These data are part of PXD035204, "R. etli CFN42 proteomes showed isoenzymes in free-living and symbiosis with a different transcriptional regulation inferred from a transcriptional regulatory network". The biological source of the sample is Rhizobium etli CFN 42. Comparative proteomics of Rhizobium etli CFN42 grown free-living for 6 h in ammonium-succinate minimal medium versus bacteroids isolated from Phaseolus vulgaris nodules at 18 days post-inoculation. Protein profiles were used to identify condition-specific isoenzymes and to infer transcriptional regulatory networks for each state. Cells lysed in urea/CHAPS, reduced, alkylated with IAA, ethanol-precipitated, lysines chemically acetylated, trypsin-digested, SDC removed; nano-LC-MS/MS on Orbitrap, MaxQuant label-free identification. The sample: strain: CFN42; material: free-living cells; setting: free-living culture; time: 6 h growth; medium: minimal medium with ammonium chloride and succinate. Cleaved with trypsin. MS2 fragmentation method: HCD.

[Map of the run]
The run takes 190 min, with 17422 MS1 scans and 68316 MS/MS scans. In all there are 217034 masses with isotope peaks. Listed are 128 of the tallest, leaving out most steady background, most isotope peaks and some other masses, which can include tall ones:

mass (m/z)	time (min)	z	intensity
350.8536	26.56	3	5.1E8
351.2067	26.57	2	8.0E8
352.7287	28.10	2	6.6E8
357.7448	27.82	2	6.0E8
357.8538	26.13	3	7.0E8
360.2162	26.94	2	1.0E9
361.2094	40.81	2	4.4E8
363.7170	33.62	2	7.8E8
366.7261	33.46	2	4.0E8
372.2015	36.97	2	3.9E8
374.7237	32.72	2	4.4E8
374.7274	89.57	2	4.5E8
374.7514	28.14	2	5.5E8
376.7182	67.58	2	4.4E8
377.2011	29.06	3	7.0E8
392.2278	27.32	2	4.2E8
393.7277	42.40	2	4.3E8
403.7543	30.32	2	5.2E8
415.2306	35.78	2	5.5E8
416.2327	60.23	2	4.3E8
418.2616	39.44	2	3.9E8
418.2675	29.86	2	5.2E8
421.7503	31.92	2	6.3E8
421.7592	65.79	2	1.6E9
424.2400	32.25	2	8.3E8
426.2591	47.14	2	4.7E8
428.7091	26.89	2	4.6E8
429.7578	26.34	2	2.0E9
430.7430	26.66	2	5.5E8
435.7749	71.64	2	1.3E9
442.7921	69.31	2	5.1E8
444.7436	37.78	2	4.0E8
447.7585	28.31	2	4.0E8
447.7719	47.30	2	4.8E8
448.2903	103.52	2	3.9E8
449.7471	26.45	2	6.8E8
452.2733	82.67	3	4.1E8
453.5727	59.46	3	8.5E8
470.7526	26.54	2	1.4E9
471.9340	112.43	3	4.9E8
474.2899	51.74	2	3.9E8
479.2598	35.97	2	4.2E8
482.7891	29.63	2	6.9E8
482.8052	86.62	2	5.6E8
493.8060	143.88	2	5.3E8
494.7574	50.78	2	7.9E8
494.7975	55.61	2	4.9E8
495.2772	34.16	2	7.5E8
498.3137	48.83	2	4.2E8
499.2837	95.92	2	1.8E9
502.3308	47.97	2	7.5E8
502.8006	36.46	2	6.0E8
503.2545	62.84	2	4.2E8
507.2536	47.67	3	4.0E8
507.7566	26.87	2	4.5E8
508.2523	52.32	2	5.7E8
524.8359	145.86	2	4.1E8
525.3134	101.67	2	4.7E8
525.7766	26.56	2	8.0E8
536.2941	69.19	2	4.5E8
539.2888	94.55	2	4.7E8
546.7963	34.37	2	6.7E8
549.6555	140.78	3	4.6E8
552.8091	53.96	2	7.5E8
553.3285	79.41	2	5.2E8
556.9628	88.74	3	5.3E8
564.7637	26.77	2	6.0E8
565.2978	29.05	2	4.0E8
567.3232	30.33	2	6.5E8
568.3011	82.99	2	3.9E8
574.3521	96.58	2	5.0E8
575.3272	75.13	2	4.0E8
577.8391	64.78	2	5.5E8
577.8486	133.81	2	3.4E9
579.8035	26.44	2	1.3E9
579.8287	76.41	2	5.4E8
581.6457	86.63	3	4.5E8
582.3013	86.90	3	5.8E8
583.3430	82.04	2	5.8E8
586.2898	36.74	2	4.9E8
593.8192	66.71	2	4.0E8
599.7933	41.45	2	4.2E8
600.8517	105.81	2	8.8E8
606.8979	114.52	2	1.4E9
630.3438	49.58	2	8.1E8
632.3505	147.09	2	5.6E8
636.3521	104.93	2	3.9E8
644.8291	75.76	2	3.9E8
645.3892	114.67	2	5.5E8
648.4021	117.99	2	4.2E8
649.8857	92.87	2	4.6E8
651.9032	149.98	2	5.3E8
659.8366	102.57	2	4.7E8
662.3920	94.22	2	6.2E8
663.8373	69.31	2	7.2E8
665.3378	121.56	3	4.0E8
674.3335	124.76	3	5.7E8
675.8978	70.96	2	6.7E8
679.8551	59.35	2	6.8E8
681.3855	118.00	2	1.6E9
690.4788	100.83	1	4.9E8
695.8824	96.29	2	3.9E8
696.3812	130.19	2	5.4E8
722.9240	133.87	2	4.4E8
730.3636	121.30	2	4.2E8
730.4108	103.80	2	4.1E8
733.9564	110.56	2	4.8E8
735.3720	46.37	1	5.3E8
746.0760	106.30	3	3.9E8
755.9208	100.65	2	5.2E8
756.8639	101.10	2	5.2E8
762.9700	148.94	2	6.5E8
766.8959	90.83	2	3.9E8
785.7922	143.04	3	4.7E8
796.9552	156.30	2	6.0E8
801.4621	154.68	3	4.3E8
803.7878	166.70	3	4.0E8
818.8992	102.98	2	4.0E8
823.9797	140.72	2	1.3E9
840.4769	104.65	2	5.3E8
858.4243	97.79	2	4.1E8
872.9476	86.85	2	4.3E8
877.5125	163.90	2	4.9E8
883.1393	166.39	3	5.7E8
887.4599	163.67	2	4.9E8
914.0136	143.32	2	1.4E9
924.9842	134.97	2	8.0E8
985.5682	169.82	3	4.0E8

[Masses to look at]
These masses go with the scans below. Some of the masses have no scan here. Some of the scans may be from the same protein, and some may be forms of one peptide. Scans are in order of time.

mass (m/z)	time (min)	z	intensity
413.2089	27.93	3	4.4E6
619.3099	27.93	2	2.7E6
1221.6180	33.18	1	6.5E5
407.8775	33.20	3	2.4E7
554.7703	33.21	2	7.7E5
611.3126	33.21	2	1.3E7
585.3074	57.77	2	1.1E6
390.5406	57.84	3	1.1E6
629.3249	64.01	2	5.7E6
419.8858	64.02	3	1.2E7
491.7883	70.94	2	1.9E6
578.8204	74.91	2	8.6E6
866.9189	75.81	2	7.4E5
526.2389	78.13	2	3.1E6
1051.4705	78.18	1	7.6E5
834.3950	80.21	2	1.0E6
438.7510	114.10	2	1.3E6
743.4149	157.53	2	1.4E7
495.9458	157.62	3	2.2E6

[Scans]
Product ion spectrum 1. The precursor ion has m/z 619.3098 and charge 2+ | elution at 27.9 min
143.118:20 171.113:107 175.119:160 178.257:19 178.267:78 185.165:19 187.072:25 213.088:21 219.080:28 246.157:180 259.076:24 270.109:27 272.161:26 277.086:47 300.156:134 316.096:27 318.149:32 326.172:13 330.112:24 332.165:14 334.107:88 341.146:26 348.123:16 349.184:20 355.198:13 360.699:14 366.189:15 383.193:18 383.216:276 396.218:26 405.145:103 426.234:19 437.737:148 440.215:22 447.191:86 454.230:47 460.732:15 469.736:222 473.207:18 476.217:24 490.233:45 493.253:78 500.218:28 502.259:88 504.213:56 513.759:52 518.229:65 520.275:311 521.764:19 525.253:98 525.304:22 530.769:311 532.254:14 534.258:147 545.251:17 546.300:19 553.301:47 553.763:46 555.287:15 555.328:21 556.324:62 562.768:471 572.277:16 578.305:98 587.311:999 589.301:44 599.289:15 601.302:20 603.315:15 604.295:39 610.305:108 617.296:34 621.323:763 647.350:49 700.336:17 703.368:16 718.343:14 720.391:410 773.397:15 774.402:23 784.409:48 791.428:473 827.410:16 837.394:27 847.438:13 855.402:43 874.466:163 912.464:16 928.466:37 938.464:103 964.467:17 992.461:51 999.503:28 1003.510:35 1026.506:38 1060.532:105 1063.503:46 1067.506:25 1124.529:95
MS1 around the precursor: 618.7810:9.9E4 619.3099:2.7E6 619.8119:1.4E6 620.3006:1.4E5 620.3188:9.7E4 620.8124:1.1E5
Proposed peptide: IGEM[Oxidation]AVTHHAR
Probability correct: 99%
Next best: none close
Protein: Probable glycosyltransferase protein (RHE_CH01319, Q2KAL2)
What each peak is:
143.118  a2
171.113  b2
175.119  y1
187.072  GE internal
219.080  M[Oxidation]A internal
246.157  y2
259.076  EM[Oxidation]-H2O internal
272.161  a3
277.086  EM[Oxidation] internal
300.156  b3
316.096  GEM[Oxidation]-H2O internal
318.149  M[Oxidation]AV internal
330.112  EM[Oxidation]A-H2O internal
334.107  GEM[Oxidation] internal
348.123  EM[Oxidation]A internal
360.699  y6++
366.189  y3-NH3
383.193  b4-CH4SO
383.216  y3
396.218  y7++
405.145  GEM[Oxidation]A internal
437.737  y8-CH4SO++
447.191  b4
454.230  b5-CH4SO
460.732  y8-H2O++
469.736  y8++
490.233  a5
500.218  b5-H2O
502.259  y9-CH4SO++
518.229  b5
520.275  y4
525.253  y9-H2O++
530.769  y10-CH4SO++
532.254  b10++
534.258  y9++
553.301  b6-CH4SO
553.763  y10-H2O++
562.768  y10++
587.311  precursor-CH4SO++
589.301  a6
599.289  b6-H2O
603.315  y5-H2O
604.295  y5-NH3
610.305  precursor-H2O++
617.296  b6
621.323  y5
700.336  b7-H2O
703.368  y6-NH3
718.343  b7
720.391  y6
774.402  y7-NH3
791.428  y7
827.410  a8
837.394  b8-H2O
855.402  b8
874.466  y8-CH4SO
928.466  b9-CH4SO
938.464  y8
964.467  a9
992.461  b9
999.503  b10-CH4SO
1003.510  y9-CH4SO
1060.532  y10-CH4SO
1063.503  b10
1067.506  y9
1124.529  y10
Another precursor seems to contribute: IVNQHTSVQGR (2+), giving y5 546.300, y6 647.350, y7 784.409, y8 912.464, y9 1026.506

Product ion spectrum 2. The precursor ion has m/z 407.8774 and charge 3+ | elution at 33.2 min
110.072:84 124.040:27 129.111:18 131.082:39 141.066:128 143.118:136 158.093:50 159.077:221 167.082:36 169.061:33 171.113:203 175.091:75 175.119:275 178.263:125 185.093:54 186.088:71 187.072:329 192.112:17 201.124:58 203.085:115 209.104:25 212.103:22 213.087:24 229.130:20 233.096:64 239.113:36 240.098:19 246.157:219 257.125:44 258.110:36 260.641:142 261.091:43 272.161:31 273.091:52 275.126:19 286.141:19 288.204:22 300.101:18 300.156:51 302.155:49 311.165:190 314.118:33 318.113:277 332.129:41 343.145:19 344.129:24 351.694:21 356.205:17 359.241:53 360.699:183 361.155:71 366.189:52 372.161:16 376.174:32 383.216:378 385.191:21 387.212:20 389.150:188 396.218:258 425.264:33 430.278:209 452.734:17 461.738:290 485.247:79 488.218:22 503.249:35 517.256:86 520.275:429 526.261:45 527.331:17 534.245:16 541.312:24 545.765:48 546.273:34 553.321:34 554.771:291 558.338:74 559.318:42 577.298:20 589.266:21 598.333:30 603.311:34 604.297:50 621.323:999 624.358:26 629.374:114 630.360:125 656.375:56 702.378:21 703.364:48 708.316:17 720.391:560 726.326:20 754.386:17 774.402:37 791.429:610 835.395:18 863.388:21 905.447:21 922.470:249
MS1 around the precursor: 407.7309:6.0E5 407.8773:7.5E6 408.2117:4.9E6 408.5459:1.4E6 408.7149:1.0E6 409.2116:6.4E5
Compared with scan 1, this peptide measures about 15.99 Da lighter. The peaks in common include that scan's y2, y3, y4, y5, y6, y6++, y7 and y7++. Shifted by that mass, divided by the ion's charge: scan 1's y8 to 922.470, y8++ to 461.738, y9++ to 526.261, y10++ to 554.771.
Proposed peptide: IGEMAVTHHAR
Probability correct: 99%
Next best: none close
Protein: Probable glycosyltransferase protein (RHE_CH01319, Q2KAL2)
What each peak is:
110.072  Imm-H
143.118  a2
158.093  y1-NH3
159.077  GE-CO internal
169.061  GE-H2O internal
171.113  b2
175.091  MA-CO internal
175.119  y1
187.072  GE internal
192.112  y3++
201.124  VT internal
203.085  MA internal
209.104  HA internal
229.130  y2-NH3
233.096  EM-CO internal
239.113  TH internal
246.157  y2
260.641  y4++
261.091  EM internal
272.161  a3
275.126  HH internal
300.101  GEM-H2O internal
300.156  b3
302.155  MAV internal
311.165  y5++
314.118  EMA-H2O internal
318.113  GEM internal
332.129  EMA internal
351.694  y6-H2O++
360.699  y6++
366.189  y3-NH3
376.174  THH internal
383.216  y3
387.212  y7-H2O++
389.150  GEMA internal
396.218  y7++
452.734  y8-H2O++
461.738  y8++
503.249  y4-NH3
517.256  y9-H2O++
520.275  y4
526.261  y9++
545.765  y10-H2O++
554.771  y10++
603.311  y5-H2O
604.297  y5-NH3
621.323  y5
702.378  y6-H2O
703.364  y6-NH3
720.391  y6
774.402  y7-NH3
791.429  y7
905.447  y8-NH3
922.470  y8

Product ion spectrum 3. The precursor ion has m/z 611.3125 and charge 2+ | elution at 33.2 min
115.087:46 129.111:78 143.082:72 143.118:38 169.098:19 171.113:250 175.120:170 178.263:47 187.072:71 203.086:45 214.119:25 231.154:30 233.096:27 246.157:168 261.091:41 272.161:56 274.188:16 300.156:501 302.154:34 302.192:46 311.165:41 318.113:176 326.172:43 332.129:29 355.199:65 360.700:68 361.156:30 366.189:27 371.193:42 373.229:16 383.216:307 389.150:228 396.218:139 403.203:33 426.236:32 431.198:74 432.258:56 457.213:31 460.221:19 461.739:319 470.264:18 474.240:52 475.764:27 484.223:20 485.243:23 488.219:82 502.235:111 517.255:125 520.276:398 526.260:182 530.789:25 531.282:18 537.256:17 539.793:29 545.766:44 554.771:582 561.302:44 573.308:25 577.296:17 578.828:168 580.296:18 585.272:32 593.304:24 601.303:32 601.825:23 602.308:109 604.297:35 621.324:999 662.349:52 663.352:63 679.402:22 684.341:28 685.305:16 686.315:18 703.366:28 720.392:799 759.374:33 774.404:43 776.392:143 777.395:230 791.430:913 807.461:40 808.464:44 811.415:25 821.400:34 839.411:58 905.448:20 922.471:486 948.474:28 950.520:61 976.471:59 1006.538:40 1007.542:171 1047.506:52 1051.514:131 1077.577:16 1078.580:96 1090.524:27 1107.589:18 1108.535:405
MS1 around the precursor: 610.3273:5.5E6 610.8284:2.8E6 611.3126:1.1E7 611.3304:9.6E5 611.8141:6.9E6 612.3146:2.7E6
Same neutral mass as scan 2, at another charge and at about the same time. The peaks in common include scan 2's y6, y6++, y7, y7++, y8, y8++, y9++ and y10++.
Proposed peptide: IGEMAVTHHAR
Probability correct: 99%
Next best: none close
Protein: Probable glycosyltransferase protein (RHE_CH01319, Q2KAL2)
What each peak is:
143.118  a2
171.113  b2
175.120  y1
187.072  GE internal
203.086  MA internal
233.096  EM-CO internal
246.157  y2
261.091  EM internal
272.161  a3
300.156  b3
302.154  MAV internal
311.165  y5++
318.113  GEM internal
332.129  EMA internal
360.700  y6++
366.189  y3-NH3
383.216  y3
389.150  GEMA internal
396.218  y7++
403.203  a4
431.198  b4
461.739  y8++
474.240  a5
484.223  b5-H2O
502.235  b5
517.255  y9-H2O++
520.276  y4
526.260  y9++
545.766  y10-H2O++
554.771  y10++
573.308  a6
601.303  b6
602.308  precursor-H2O++
604.297  y5-NH3
621.324  y5
684.341  b7-H2O
703.366  y6-NH3
720.392  y6
774.404  y7-NH3
791.430  y7
811.415  a8
821.400  b8-H2O
839.411  b8
905.448  y8-NH3
922.471  y8
948.474  a9
976.471  b9
1047.506  b10
1051.514  y9
1090.524  y10-H2O
1108.535  y10

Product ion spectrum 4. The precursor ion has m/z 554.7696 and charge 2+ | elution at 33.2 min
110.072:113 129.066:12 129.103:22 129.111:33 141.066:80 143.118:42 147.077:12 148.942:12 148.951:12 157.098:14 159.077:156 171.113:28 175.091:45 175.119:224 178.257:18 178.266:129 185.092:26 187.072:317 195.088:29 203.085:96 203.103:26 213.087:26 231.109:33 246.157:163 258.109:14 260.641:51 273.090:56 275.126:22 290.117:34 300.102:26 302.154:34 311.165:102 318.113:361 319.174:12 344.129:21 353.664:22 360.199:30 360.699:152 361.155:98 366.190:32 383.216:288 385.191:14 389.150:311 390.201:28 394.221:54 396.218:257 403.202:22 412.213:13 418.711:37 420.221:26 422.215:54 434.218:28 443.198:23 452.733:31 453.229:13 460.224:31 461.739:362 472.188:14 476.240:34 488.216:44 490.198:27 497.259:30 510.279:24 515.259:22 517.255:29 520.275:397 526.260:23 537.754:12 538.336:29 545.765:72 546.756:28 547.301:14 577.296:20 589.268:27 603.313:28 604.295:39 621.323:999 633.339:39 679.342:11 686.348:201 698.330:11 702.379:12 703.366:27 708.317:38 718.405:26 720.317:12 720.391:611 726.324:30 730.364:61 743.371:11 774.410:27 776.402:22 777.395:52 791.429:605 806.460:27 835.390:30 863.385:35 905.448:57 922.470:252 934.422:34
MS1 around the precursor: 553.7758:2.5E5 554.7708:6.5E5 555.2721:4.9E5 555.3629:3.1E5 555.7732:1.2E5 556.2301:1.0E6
Compared with scan 2, the neutral mass is about 113.09 Da lighter. The two peak together, so the shorter may have broken off the longer in the ion source. The peaks in common include that scan's y5++, y6, y6++, y7, y7++, y8, y8++ and y9++. Shifted by that mass: that scan's b3 to 187.072 (b2 here).
Proposed peptide: GEMAVTHHAR
Probability correct: 99%
Next best: none close
Protein: Probable glycosyltransferase protein (RHE_CH01319, Q2KAL2)
What each peak is:
110.072  Imm-H
143.118  AV-CO internal
159.077  a2
171.113  AV internal
175.091  MA-CO internal
175.119  y1
187.072  b2
203.085  MA internal
246.157  y2
275.126  HH internal
290.117  a3
300.102  b3-H2O
302.154  MAV internal
311.165  y5++
318.113  b3
360.699  y6++
361.155  a4
366.190  y3-NH3
383.216  y3
389.150  b4
396.218  y7++
403.202  MAVT internal
452.733  y8-H2O++
453.229  y8-NH3++
460.224  a5
461.739  y8++
488.216  b5
517.255  y9-H2O++
520.275  y4
526.260  y9++
545.765  precursor-H2O++
589.268  b6
603.313  y5-H2O
604.295  y5-NH3
621.323  y5
698.330  a7
702.379  y6-H2O
703.366  y6-NH3
708.317  b7-H2O
720.391  y6
726.324  b7
774.410  y7-NH3
791.429  y7
835.390  a8
863.385  b8
905.448  y8-NH3
922.470  y8
934.422  b9

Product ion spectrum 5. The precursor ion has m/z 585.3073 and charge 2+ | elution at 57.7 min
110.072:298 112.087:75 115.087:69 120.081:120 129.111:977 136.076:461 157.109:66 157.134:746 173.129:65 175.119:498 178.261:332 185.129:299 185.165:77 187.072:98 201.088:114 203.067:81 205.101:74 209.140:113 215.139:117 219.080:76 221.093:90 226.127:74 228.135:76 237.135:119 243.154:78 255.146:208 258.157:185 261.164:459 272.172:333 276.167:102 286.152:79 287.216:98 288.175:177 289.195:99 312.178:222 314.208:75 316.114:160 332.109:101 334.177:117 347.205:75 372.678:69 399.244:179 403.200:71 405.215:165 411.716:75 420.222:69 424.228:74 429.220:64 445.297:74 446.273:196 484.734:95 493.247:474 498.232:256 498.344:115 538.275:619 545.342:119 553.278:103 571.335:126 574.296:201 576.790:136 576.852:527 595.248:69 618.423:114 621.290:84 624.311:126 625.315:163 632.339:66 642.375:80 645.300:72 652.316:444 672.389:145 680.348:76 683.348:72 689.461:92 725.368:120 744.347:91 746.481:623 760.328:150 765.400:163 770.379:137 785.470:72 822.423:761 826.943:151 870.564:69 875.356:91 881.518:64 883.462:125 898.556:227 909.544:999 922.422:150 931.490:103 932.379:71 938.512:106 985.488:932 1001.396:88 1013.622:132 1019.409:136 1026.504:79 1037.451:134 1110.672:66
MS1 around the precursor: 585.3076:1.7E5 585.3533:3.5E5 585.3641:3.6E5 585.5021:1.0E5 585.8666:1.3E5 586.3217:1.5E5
Proposed peptide: AIYGLNPEHR
Probability correct: 99%
Next best: none close
Protein: Antibiotic resistance permease protein (RHE_CH02766, Q2K6K1)
What each peak is:
110.072  Imm-H
112.087  Imm-R-NH3
136.076  Imm-Y
157.109  y1-H2O
157.134  a2
175.119  y1
185.129  b2
312.178  y2
334.177  IYG internal
403.200  y7-NH3++
405.215  b4
411.716  y7++
484.734  y8-NH3++
493.247  y8++
538.275  y4
576.790  precursor-NH3++
632.339  b6
652.316  y5
765.400  y6
822.423  y7
985.488  y8

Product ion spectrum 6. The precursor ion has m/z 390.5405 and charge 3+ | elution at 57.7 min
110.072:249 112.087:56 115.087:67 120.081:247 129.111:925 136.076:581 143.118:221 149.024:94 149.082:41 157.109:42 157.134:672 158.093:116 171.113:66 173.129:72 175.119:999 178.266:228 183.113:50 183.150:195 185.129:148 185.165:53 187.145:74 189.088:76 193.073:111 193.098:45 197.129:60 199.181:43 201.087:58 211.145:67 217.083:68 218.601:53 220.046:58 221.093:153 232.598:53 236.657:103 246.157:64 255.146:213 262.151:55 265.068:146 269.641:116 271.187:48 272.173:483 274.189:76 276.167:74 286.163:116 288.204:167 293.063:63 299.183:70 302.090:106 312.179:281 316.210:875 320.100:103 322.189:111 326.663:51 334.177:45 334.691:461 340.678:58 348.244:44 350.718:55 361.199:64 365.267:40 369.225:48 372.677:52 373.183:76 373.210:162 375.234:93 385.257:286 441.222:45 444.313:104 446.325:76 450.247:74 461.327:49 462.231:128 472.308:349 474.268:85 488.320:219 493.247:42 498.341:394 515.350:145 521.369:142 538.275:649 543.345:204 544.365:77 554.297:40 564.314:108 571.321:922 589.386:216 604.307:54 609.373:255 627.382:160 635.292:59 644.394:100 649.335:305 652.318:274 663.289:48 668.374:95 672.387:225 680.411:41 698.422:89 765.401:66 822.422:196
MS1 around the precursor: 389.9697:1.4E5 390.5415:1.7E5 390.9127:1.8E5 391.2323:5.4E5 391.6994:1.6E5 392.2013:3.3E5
Same neutral mass as scan 5, in a different charge state and at about the same time. Recurring here: that scan's b2, y1, y2, y4, y5, y6, y7 and y8++.
Proposed peptide: AIYGLNPEHR
Probability correct: 99%
Next best: none close
Protein: Antibiotic resistance permease protein (RHE_CH02766, Q2K6K1)
What each peak is:
110.072  Imm-H
112.087  Imm-R-NH3
136.076  Imm-Y
157.109  y1-H2O
157.134  a2
158.093  y1-NH3
175.119  y1
185.129  b2
269.641  y4++
312.179  y2
326.663  y5++
334.177  IYG internal
441.222  y3
493.247  y8++
538.275  y4
635.292  y5-NH3
652.318  y5
765.401  y6
822.422  y7

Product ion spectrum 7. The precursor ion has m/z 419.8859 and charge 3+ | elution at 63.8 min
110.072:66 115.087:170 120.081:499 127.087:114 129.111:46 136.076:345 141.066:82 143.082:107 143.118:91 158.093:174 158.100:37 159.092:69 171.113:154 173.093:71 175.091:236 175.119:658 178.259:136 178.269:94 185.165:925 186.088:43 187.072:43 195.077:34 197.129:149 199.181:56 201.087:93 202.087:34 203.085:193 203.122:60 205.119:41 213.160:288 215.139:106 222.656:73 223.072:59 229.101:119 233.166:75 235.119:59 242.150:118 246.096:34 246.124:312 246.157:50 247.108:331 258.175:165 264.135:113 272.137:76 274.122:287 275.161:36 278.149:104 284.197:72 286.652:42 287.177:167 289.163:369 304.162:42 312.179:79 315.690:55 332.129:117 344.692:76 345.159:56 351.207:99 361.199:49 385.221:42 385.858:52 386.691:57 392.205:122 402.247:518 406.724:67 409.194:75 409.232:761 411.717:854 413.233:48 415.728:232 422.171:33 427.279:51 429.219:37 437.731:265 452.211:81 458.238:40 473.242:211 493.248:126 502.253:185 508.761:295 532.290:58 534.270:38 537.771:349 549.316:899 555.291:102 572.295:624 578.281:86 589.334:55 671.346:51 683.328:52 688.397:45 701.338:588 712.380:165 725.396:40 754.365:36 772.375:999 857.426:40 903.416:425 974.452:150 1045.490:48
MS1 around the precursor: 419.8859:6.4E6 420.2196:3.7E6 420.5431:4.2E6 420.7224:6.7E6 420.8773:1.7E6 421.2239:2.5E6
Proposed peptide: IVAAMAEYPHR
Probability correct: 99%
Next best: none close
Protein: Probable glycosyltransferase protein (RHE_CH01319, Q2KAL2)
What each peak is:
110.072  Imm-H
136.076  Imm-Y
158.093  y1-NH3
175.119  y1
185.165  a2
205.119  y3++
213.160  b2
242.150  VAA internal
274.122  AAM internal
284.197  b3
286.652  y4++
312.179  y2
332.129  MAE internal
345.159  AAMA internal
386.691  y6++
392.205  y3-NH3
409.232  y3
452.211  y7++
572.295  y4
683.328  y5-H2O
701.338  y5
754.365  y6-H2O
772.375  y6
903.416  y7
974.452  y8
1045.490  y9

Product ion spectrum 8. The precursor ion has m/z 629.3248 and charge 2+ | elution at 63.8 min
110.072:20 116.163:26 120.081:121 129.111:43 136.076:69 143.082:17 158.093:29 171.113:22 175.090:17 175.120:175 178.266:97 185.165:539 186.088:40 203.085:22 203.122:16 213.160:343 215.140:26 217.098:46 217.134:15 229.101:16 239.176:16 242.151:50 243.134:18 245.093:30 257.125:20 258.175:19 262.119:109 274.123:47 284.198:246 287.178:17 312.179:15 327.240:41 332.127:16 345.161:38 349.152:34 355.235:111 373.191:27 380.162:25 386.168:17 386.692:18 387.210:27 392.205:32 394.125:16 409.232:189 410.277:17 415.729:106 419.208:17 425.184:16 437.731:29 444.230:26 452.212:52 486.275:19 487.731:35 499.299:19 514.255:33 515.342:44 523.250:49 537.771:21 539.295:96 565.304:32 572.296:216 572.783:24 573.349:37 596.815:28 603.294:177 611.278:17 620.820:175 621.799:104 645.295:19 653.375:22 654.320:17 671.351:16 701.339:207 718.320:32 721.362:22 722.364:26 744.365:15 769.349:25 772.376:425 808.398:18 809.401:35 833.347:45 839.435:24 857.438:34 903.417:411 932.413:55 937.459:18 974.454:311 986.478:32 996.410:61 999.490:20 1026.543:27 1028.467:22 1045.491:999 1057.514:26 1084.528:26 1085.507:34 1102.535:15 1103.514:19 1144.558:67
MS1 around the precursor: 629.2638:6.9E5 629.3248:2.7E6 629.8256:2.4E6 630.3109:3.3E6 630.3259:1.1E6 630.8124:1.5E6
Same neutral mass as scan 7, at another charge and at about the same time. Recurring here: that scan's y4, y5, y6, y6++, y7, y7++, y8 and y9.
Proposed peptide: IVAAMAEYPHR
Probability correct: 99%
Next best: none close
Protein: Probable glycosyltransferase protein (RHE_CH01319, Q2KAL2)
What each peak is:
110.072  Imm-H
136.076  Imm-Y
143.082  AA internal
158.093  y1-NH3
171.113  VA internal
175.090  AM-CO internal
175.120  y1
185.165  a2
203.085  AM internal
213.160  b2
242.151  VAA internal
274.123  AAM internal
284.198  b3
312.179  y2
327.240  a4
332.127  MAE internal
345.161  AAMA internal
355.235  b4
373.191  VAAM internal
386.692  y6++
392.205  y3-NH3
409.232  y3
452.212  y7++
486.275  b5
487.731  y8++
523.250  y9++
572.296  y4
572.783  y10++
701.339  y5
772.376  y6
903.417  y7
974.454  y8
1028.467  y9-NH3
1045.491  y9
1144.558  y10
Another precursor seems to contribute: FNYDDPSPM[Oxidation]R (2+), giving b2 262.119, y3 419.208, b3 425.184, y5 603.294, y6 718.320, y7 833.347, y8 996.410

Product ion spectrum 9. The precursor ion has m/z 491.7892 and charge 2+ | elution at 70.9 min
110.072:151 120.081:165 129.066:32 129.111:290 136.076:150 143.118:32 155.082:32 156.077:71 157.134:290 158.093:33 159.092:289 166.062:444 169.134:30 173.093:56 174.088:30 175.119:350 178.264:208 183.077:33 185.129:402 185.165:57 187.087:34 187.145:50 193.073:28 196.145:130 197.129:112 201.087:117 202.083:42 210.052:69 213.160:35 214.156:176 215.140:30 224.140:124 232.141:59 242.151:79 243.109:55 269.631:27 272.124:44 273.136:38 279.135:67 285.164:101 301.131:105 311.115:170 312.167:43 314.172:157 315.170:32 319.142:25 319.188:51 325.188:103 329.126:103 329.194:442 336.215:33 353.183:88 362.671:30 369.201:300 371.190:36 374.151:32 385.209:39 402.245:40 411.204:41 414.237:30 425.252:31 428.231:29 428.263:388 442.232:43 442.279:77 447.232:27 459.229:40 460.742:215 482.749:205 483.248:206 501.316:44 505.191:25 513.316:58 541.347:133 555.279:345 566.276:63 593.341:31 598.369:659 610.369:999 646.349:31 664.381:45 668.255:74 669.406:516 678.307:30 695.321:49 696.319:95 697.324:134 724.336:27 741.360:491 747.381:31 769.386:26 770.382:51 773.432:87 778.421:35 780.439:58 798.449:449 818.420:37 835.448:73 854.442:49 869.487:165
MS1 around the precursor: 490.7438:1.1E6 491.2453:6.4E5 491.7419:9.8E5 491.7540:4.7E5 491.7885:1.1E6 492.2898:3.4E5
Proposed peptide: LAEAGIVPGR
Probability correct: 99%
Next best: none close
Protein: Probable transcriptional regulator protein, LacI family (RHE_PE00017, Q2K011)
What each peak is:
157.134  a2
158.093  y1-NH3
175.119  y1
185.129  b2
232.141  y2
242.151  AGI internal
272.124  AEA internal
312.167  y3-NH3
314.172  b3
329.194  y3
385.209  b4
414.237  a5
428.263  y4
442.232  b5
541.347  y5
598.369  y6
669.406  y7
780.439  y8-H2O
798.449  y8
869.487  y9

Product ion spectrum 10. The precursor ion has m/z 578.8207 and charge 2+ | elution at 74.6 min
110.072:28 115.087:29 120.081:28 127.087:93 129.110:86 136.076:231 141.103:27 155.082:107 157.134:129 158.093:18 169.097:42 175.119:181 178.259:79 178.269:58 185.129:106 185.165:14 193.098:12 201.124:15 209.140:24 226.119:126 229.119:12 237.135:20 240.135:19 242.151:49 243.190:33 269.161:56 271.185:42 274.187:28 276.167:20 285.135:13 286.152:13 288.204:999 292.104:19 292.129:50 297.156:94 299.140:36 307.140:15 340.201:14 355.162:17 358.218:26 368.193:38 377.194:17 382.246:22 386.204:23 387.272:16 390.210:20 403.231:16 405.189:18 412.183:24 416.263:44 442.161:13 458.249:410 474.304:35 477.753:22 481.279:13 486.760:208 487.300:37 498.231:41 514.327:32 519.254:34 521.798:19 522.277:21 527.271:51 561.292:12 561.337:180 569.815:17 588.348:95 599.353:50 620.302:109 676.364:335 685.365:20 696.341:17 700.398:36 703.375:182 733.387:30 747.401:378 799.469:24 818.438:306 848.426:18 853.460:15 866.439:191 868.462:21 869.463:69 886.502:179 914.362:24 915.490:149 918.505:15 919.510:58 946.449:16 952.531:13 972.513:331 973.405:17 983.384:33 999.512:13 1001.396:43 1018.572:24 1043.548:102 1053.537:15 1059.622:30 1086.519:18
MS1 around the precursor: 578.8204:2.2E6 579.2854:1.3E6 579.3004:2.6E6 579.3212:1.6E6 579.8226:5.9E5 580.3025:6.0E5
Proposed peptide: LAGPAADSSLVR
Probability correct: 99%
Next best: none close
Protein: Hypothetical conserved membrane protein (RHE_CH00894, Q2KBT1)
What each peak is:
127.087  GP-CO internal
141.103  PA-CO internal
155.082  GP internal
157.134  a2
158.093  y1-NH3
169.097  PA internal
175.119  y1
185.129  b2
201.124  SL internal
226.119  AGP internal
240.135  PAA internal
242.151  b3
274.187  y2
297.156  AGPA internal
355.162  PAAD internal
387.272  y3
458.249  y9++
474.304  y4
477.753  y10-H2O++
481.279  b6
486.760  y10++
522.277  y11++
561.337  y5
569.815  precursor-H2O++
676.364  y6
747.401  y7
818.438  y8
915.490  y9
972.513  y10
1043.548  y11
Another precursor seems to contribute: AGYYDTAGALR (2+), giving y2 288.204, b3 292.129, y4 416.263, y5 487.300, y6 588.348, y7 703.375, y8 866.439, y10 1086.519

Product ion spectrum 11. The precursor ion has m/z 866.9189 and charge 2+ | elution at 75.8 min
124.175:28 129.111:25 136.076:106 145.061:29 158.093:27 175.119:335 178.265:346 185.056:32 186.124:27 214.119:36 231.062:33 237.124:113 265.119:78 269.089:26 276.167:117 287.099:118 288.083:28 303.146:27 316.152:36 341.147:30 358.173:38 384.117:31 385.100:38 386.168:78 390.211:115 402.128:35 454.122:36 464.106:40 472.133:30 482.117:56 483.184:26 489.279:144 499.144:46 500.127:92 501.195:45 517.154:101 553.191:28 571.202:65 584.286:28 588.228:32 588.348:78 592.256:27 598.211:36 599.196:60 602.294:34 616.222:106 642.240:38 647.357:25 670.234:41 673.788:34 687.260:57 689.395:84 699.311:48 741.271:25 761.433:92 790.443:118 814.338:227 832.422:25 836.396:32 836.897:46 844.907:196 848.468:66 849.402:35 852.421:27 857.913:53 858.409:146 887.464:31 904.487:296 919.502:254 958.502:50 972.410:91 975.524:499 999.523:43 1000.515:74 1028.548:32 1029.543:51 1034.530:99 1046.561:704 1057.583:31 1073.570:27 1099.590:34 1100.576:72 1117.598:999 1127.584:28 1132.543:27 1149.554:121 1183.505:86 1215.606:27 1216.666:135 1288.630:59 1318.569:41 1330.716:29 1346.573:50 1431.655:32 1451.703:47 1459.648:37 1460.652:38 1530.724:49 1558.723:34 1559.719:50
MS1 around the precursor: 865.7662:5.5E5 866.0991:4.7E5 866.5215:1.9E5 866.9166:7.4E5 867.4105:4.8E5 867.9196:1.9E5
Proposed peptide: TYYRDDASPNYIVR
Probability correct: 99%
Next best: none close
Protein: Probable glycosyltransferase protein (RHE_CH01319, Q2KAL2)
What each peak is:
136.076  Imm-Y
158.093  y1-NH3
175.119  y1
237.124  a2
265.119  b2
584.286  b4
592.256  b10++
647.357  y5-NH3
673.788  b11++
699.311  b5
761.433  y6
814.338  b6
848.468  y7
857.913  precursor-H2O++
858.409  precursor-NH3++
919.502  y8
972.410  b8
1034.530  y9
1149.554  y10
1183.505  b10
1288.630  y11-NH3
1318.569  a11
1346.573  b11
1431.655  a12
1451.703  y12-NH3
1459.648  b12
1460.652  b12 13C
1530.724  a13
1558.723  b13
1559.719  b13 13C
Another precursor seems to contribute: DDNGNVAAANTTVVNTR (2+), giving b2 231.062, y2 276.167, y3 390.211, b4 402.128, y4 489.279, y5 588.348, y6 689.395, y7 790.443, y8 904.487, y9 975.524, y10 1046.561, y11 1117.598, y12 1216.666, y13 1330.716

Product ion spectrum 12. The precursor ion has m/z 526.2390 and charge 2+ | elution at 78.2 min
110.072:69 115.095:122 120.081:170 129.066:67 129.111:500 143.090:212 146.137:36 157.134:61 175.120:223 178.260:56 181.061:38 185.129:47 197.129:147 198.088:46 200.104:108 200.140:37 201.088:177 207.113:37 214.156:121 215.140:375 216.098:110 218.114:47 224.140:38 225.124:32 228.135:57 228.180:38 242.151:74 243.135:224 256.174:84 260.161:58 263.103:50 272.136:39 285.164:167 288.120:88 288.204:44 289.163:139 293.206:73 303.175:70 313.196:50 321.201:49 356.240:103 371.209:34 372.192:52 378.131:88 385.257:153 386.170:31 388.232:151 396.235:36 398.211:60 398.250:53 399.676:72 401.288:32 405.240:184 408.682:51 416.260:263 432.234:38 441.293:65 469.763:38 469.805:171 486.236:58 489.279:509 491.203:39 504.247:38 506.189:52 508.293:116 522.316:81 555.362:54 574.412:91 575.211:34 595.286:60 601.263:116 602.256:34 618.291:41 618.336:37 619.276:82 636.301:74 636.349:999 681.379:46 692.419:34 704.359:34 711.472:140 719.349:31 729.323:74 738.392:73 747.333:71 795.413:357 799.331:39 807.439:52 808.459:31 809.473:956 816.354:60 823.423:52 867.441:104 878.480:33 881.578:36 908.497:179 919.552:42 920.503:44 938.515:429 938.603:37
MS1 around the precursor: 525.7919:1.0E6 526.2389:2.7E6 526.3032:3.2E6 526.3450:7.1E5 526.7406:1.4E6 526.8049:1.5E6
Proposed peptide: QIFDDQSQA
Probability correct: 90%
Next best: none close
Protein: Probable glycosyltransferase protein (RHE_CH01319, Q2KAL2)
What each peak is:
120.081  Imm-F
200.104  y2-H2O
201.088  y2-NH3
214.156  a2
218.114  y2
224.140  b2-H2O
225.124  b2-NH3
242.151  b2
288.120  y3-NH3
371.209  b3-H2O
372.192  b3-NH3
486.236  b4-H2O
504.247  b4
601.263  b5-H2O
619.276  b5
729.323  b6-H2O
747.333  b6
816.354  b7-H2O

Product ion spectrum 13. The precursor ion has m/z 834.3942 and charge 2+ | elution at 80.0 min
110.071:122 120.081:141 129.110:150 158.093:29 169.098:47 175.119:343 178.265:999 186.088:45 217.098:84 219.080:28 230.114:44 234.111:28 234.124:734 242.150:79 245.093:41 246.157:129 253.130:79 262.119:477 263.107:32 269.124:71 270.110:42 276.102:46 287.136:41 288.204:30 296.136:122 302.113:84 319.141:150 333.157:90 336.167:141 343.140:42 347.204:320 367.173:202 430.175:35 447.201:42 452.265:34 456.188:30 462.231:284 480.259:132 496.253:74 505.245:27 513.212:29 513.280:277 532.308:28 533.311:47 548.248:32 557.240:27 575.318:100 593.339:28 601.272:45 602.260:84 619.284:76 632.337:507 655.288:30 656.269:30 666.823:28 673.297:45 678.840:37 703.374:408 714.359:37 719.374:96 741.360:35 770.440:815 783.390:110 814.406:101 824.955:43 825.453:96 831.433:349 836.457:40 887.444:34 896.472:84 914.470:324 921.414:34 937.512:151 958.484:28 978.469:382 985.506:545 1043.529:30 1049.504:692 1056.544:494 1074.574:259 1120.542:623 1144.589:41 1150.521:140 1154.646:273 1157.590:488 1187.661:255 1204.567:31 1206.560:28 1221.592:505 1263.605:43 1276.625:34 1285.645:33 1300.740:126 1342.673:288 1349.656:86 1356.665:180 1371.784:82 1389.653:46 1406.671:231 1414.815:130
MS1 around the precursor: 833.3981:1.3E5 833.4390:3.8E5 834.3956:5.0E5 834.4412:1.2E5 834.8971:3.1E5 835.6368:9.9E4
Proposed peptide: NFGQTAAM[Oxidation]QAGIDTAR
Probability correct: 99%
Next best: none close
Protein: Probable glycosyltransferase protein (RHE_CH01319, Q2KAL2)
What each peak is:
120.081  Imm-F
158.093  y1-NH3
175.119  y1
186.088  GQ internal
219.080  AM[Oxidation] internal
230.114  QT internal
234.124  a2
245.093  b2-NH3
246.157  y2
262.119  b2
269.124  GQT-H2O internal
276.102  M[Oxidation]Q internal
287.136  GQT internal
302.113  b3-NH3
319.141  b3
333.157  FGQ internal
347.204  y3
430.175  b4-NH3
447.201  b4
462.231  y4
548.248  b5
575.318  y5
601.272  b6-H2O
602.260  b6-NH3
619.284  b6
632.337  y6
673.297  b7-NH3
703.374  y7
814.406  y8-NH3
831.433  y8
914.470  y9-CH4SO
978.469  y9
985.506  y10-CH4SO
1049.504  y10
1056.544  y11-CH4SO
1120.542  y11
1157.590  y12-CH4SO
1204.567  y12-NH3
1206.560  b12
1221.592  y12
1285.645  y13-CH4SO
1342.673  y14-CH4SO
1349.656  y13
1389.653  y14-NH3
1406.671  y14
Another precursor seems to contribute: IGAAPDTFLGGGHQTAR (2+), giving b3 242.150, y8 783.390, y9 896.472, y11 1144.589, y13 1356.665

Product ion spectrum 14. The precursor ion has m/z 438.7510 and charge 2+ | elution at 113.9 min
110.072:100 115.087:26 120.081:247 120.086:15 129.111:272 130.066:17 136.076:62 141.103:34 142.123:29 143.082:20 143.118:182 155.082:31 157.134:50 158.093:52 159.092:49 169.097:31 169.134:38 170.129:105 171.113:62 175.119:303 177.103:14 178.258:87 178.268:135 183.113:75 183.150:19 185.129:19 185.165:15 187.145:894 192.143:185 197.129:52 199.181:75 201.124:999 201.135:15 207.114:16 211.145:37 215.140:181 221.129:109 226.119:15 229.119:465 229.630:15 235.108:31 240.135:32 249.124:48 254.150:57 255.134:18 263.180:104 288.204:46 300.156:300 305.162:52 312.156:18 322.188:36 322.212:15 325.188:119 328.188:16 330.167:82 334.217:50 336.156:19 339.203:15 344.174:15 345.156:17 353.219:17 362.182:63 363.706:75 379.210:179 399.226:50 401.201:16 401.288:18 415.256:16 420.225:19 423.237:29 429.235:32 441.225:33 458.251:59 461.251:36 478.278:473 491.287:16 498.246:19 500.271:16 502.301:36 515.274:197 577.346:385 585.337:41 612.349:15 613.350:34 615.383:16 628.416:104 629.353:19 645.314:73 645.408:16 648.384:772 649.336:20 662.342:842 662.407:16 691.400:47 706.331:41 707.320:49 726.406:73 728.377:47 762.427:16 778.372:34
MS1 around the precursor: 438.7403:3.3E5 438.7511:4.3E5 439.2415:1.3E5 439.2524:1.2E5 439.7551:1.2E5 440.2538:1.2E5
Proposed peptide: DLAVVGFR
Probability correct: 99%
Next best: none close
Protein: Probable transcriptional regulator protein, LacI family (RHE_PE00017, Q2K011)
What each peak is:
120.081  Imm-F
143.118  AV-CO internal
157.134  LA-CO internal
158.093  y1-NH3
171.113  AV internal
175.119  y1
185.129  LA internal
201.124  a2
229.119  b2
300.156  b3
305.162  y2-NH3
322.188  y2
362.182  y3-NH3
379.210  y3
399.226  b4
461.251  y4-NH3
478.278  y4
577.346  y5
648.384  y6

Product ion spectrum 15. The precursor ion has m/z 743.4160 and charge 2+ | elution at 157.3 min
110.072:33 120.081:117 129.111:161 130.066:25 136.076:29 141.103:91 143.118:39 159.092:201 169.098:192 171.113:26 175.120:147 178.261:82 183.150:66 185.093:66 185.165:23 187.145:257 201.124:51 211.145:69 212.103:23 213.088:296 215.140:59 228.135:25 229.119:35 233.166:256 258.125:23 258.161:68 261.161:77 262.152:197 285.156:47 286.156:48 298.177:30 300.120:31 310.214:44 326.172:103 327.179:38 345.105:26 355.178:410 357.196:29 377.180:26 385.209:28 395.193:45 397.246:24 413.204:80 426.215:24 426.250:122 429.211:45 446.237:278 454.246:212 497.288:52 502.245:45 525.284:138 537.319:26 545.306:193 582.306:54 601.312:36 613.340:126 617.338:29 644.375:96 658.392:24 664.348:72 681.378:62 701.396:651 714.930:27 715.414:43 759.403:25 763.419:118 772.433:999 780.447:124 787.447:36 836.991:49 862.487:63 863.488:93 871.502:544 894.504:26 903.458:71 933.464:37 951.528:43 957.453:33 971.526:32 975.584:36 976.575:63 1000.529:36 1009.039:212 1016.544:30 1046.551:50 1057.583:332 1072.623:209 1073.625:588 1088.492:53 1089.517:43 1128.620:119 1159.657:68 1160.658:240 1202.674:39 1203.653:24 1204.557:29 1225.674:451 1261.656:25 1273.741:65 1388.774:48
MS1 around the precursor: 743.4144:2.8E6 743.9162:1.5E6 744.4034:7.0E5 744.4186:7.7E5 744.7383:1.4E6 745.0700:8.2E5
Proposed peptide: FIPAWVAGVVPSSR
Probability correct: 99%
Next best: none close
Protein: Probable glycosyltransferase protein (RHE_CH01319, Q2KAL2)
What each peak is:
120.081  Imm-F
141.103  PA-CO internal
143.118  VA-CO internal
159.092  Imm-W
169.098  PA internal
171.113  VA internal
175.120  y1
183.150  IP-CO internal
185.093  PS internal
211.145  IP internal
228.135  VAG internal
233.166  a2
258.125  AW internal
258.161  WV-CO internal
261.161  b2
262.152  y2
286.156  WV internal
355.178  PAW internal
357.196  AWV internal
429.211  y4-NH3
446.237  y4
454.246  PAWV internal
525.284  PAWVA internal
545.306  y5
582.306  PAWVAG internal
613.340  y12++
644.375  y6
701.396  y7
772.433  y8
871.502  y9
1057.583  y10
1128.620  y11
1225.674  y12

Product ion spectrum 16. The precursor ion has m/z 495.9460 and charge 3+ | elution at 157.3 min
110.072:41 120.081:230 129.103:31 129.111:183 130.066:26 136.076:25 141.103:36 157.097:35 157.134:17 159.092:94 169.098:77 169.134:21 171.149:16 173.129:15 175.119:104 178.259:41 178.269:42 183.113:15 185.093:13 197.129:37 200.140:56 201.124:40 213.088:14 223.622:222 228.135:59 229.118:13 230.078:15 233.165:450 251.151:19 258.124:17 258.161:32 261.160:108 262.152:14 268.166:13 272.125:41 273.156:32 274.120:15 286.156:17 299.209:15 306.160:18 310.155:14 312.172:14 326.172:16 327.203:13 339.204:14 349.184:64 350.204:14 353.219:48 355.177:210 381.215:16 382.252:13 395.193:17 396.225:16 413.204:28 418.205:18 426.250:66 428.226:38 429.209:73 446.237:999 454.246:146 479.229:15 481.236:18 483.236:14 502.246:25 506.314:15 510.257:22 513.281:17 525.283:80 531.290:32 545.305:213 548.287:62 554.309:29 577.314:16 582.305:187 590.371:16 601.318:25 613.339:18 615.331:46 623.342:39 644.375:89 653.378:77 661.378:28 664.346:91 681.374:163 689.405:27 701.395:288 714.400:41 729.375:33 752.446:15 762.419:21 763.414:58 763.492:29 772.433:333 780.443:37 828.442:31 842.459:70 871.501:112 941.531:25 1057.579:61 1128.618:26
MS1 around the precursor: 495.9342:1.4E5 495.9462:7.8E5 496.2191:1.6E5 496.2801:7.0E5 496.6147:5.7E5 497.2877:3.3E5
Same neutral mass as scan 15, in a different charge state and at about the same time. Shared peaks include scan 15's y5, y6, y7, y8, y9, y10, y11 and y12++.
Proposed peptide: FIPAWVAGVVPSSR
Probability correct: 99%
Next best: none close
Protein: Probable glycosyltransferase protein (RHE_CH01319, Q2KAL2)
What each peak is:
120.081  Imm-F
129.103  GV-CO internal
141.103  PA-CO internal
157.097  GV internal
159.092  Imm-W
169.098  PA internal
169.134  VP-CO internal
175.119  y1
185.093  PS internal
197.129  VP internal
223.622  y4++
228.135  VAG internal
233.165  a2
258.124  AW internal
258.161  WV-CO internal
261.160  b2
262.152  y2
272.125  PSS internal
273.156  y5++
286.156  WV internal
327.203  VAGV internal
349.184  y3
353.219  GVVP internal
355.177  PAW internal
428.226  y4-H2O
429.209  y4-NH3
446.237  y4
454.246  PAWV internal
525.283  PAWVA internal
545.305  y5
582.305  PAWVAG internal
613.339  y12++
615.331  b5
644.375  y6
701.395  y7
714.400  b6
772.433  y8
842.459  b8
871.501  y9
941.531  b9
1057.579  y10
1128.618  y11

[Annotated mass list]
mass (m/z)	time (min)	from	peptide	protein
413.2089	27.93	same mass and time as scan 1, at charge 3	IGEM[Oxidation]AVTHHAR	Probable glycosyltransferase protein (Q2KAL2)
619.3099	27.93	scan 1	IGEM[Oxidation]AVTHHAR	Probable glycosyltransferase protein (Q2KAL2)
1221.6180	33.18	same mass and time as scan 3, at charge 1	IGEMAVTHHAR	Probable glycosyltransferase protein (Q2KAL2)
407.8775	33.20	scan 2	IGEMAVTHHAR	Probable glycosyltransferase protein (Q2KAL2)
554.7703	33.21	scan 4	GEMAVTHHAR	Probable glycosyltransferase protein (Q2KAL2)
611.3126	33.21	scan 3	IGEMAVTHHAR	Probable glycosyltransferase protein (Q2KAL2)
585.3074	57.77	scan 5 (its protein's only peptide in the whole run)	AIYGLNPEHR	Antibiotic resistance permease protein (Q2K6K1) (rests on one peptide)
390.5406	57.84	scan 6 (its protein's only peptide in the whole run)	AIYGLNPEHR	Antibiotic resistance permease protein (Q2K6K1) (rests on one peptide)
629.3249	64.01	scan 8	IVAAMAEYPHR	Probable glycosyltransferase protein (Q2KAL2)
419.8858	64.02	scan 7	IVAAMAEYPHR	Probable glycosyltransferase protein (Q2KAL2)
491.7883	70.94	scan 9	LAEAGIVPGR	Probable transcriptional regulator protein, LacI family (Q2K011)
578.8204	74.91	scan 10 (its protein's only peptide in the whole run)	LAGPAADSSLVR	Hypothetical conserved membrane protein (Q2KBT1) (rests on one peptide)
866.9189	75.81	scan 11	TYYRDDASPNYIVR	Probable glycosyltransferase protein (Q2KAL2)
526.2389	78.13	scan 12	QIFDDQSQA	Probable glycosyltransferase protein (Q2KAL2)
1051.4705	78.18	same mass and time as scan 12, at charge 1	QIFDDQSQA	Probable glycosyltransferase protein (Q2KAL2)
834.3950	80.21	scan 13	NFGQTAAM[Oxidation]QAGIDTAR	Probable glycosyltransferase protein (Q2KAL2)
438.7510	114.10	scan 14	DLAVVGFR	Probable transcriptional regulator protein, LacI family (Q2K011)
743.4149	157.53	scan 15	FIPAWVAGVVPSSR	Probable glycosyltransferase protein (Q2KAL2)
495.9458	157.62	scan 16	FIPAWVAGVVPSSR	Probable glycosyltransferase protein (Q2KAL2)

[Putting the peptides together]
- Scans 1, 2, 3, 4, 7, 8, 11, 12, 13, 15 and 16: 7 peptides of Probable glycosyltransferase protein (RHE_CH01319, Q2KAL2). These scans cover residues 40-50, 87-102, 195-219 and 316-338 of its 338 residues.
- Scans 9 and 14: 2 peptides of Probable transcriptional regulator protein, LacI family (RHE_PE00017, Q2K011). These scans cover residues 262-279 of its 345 residues.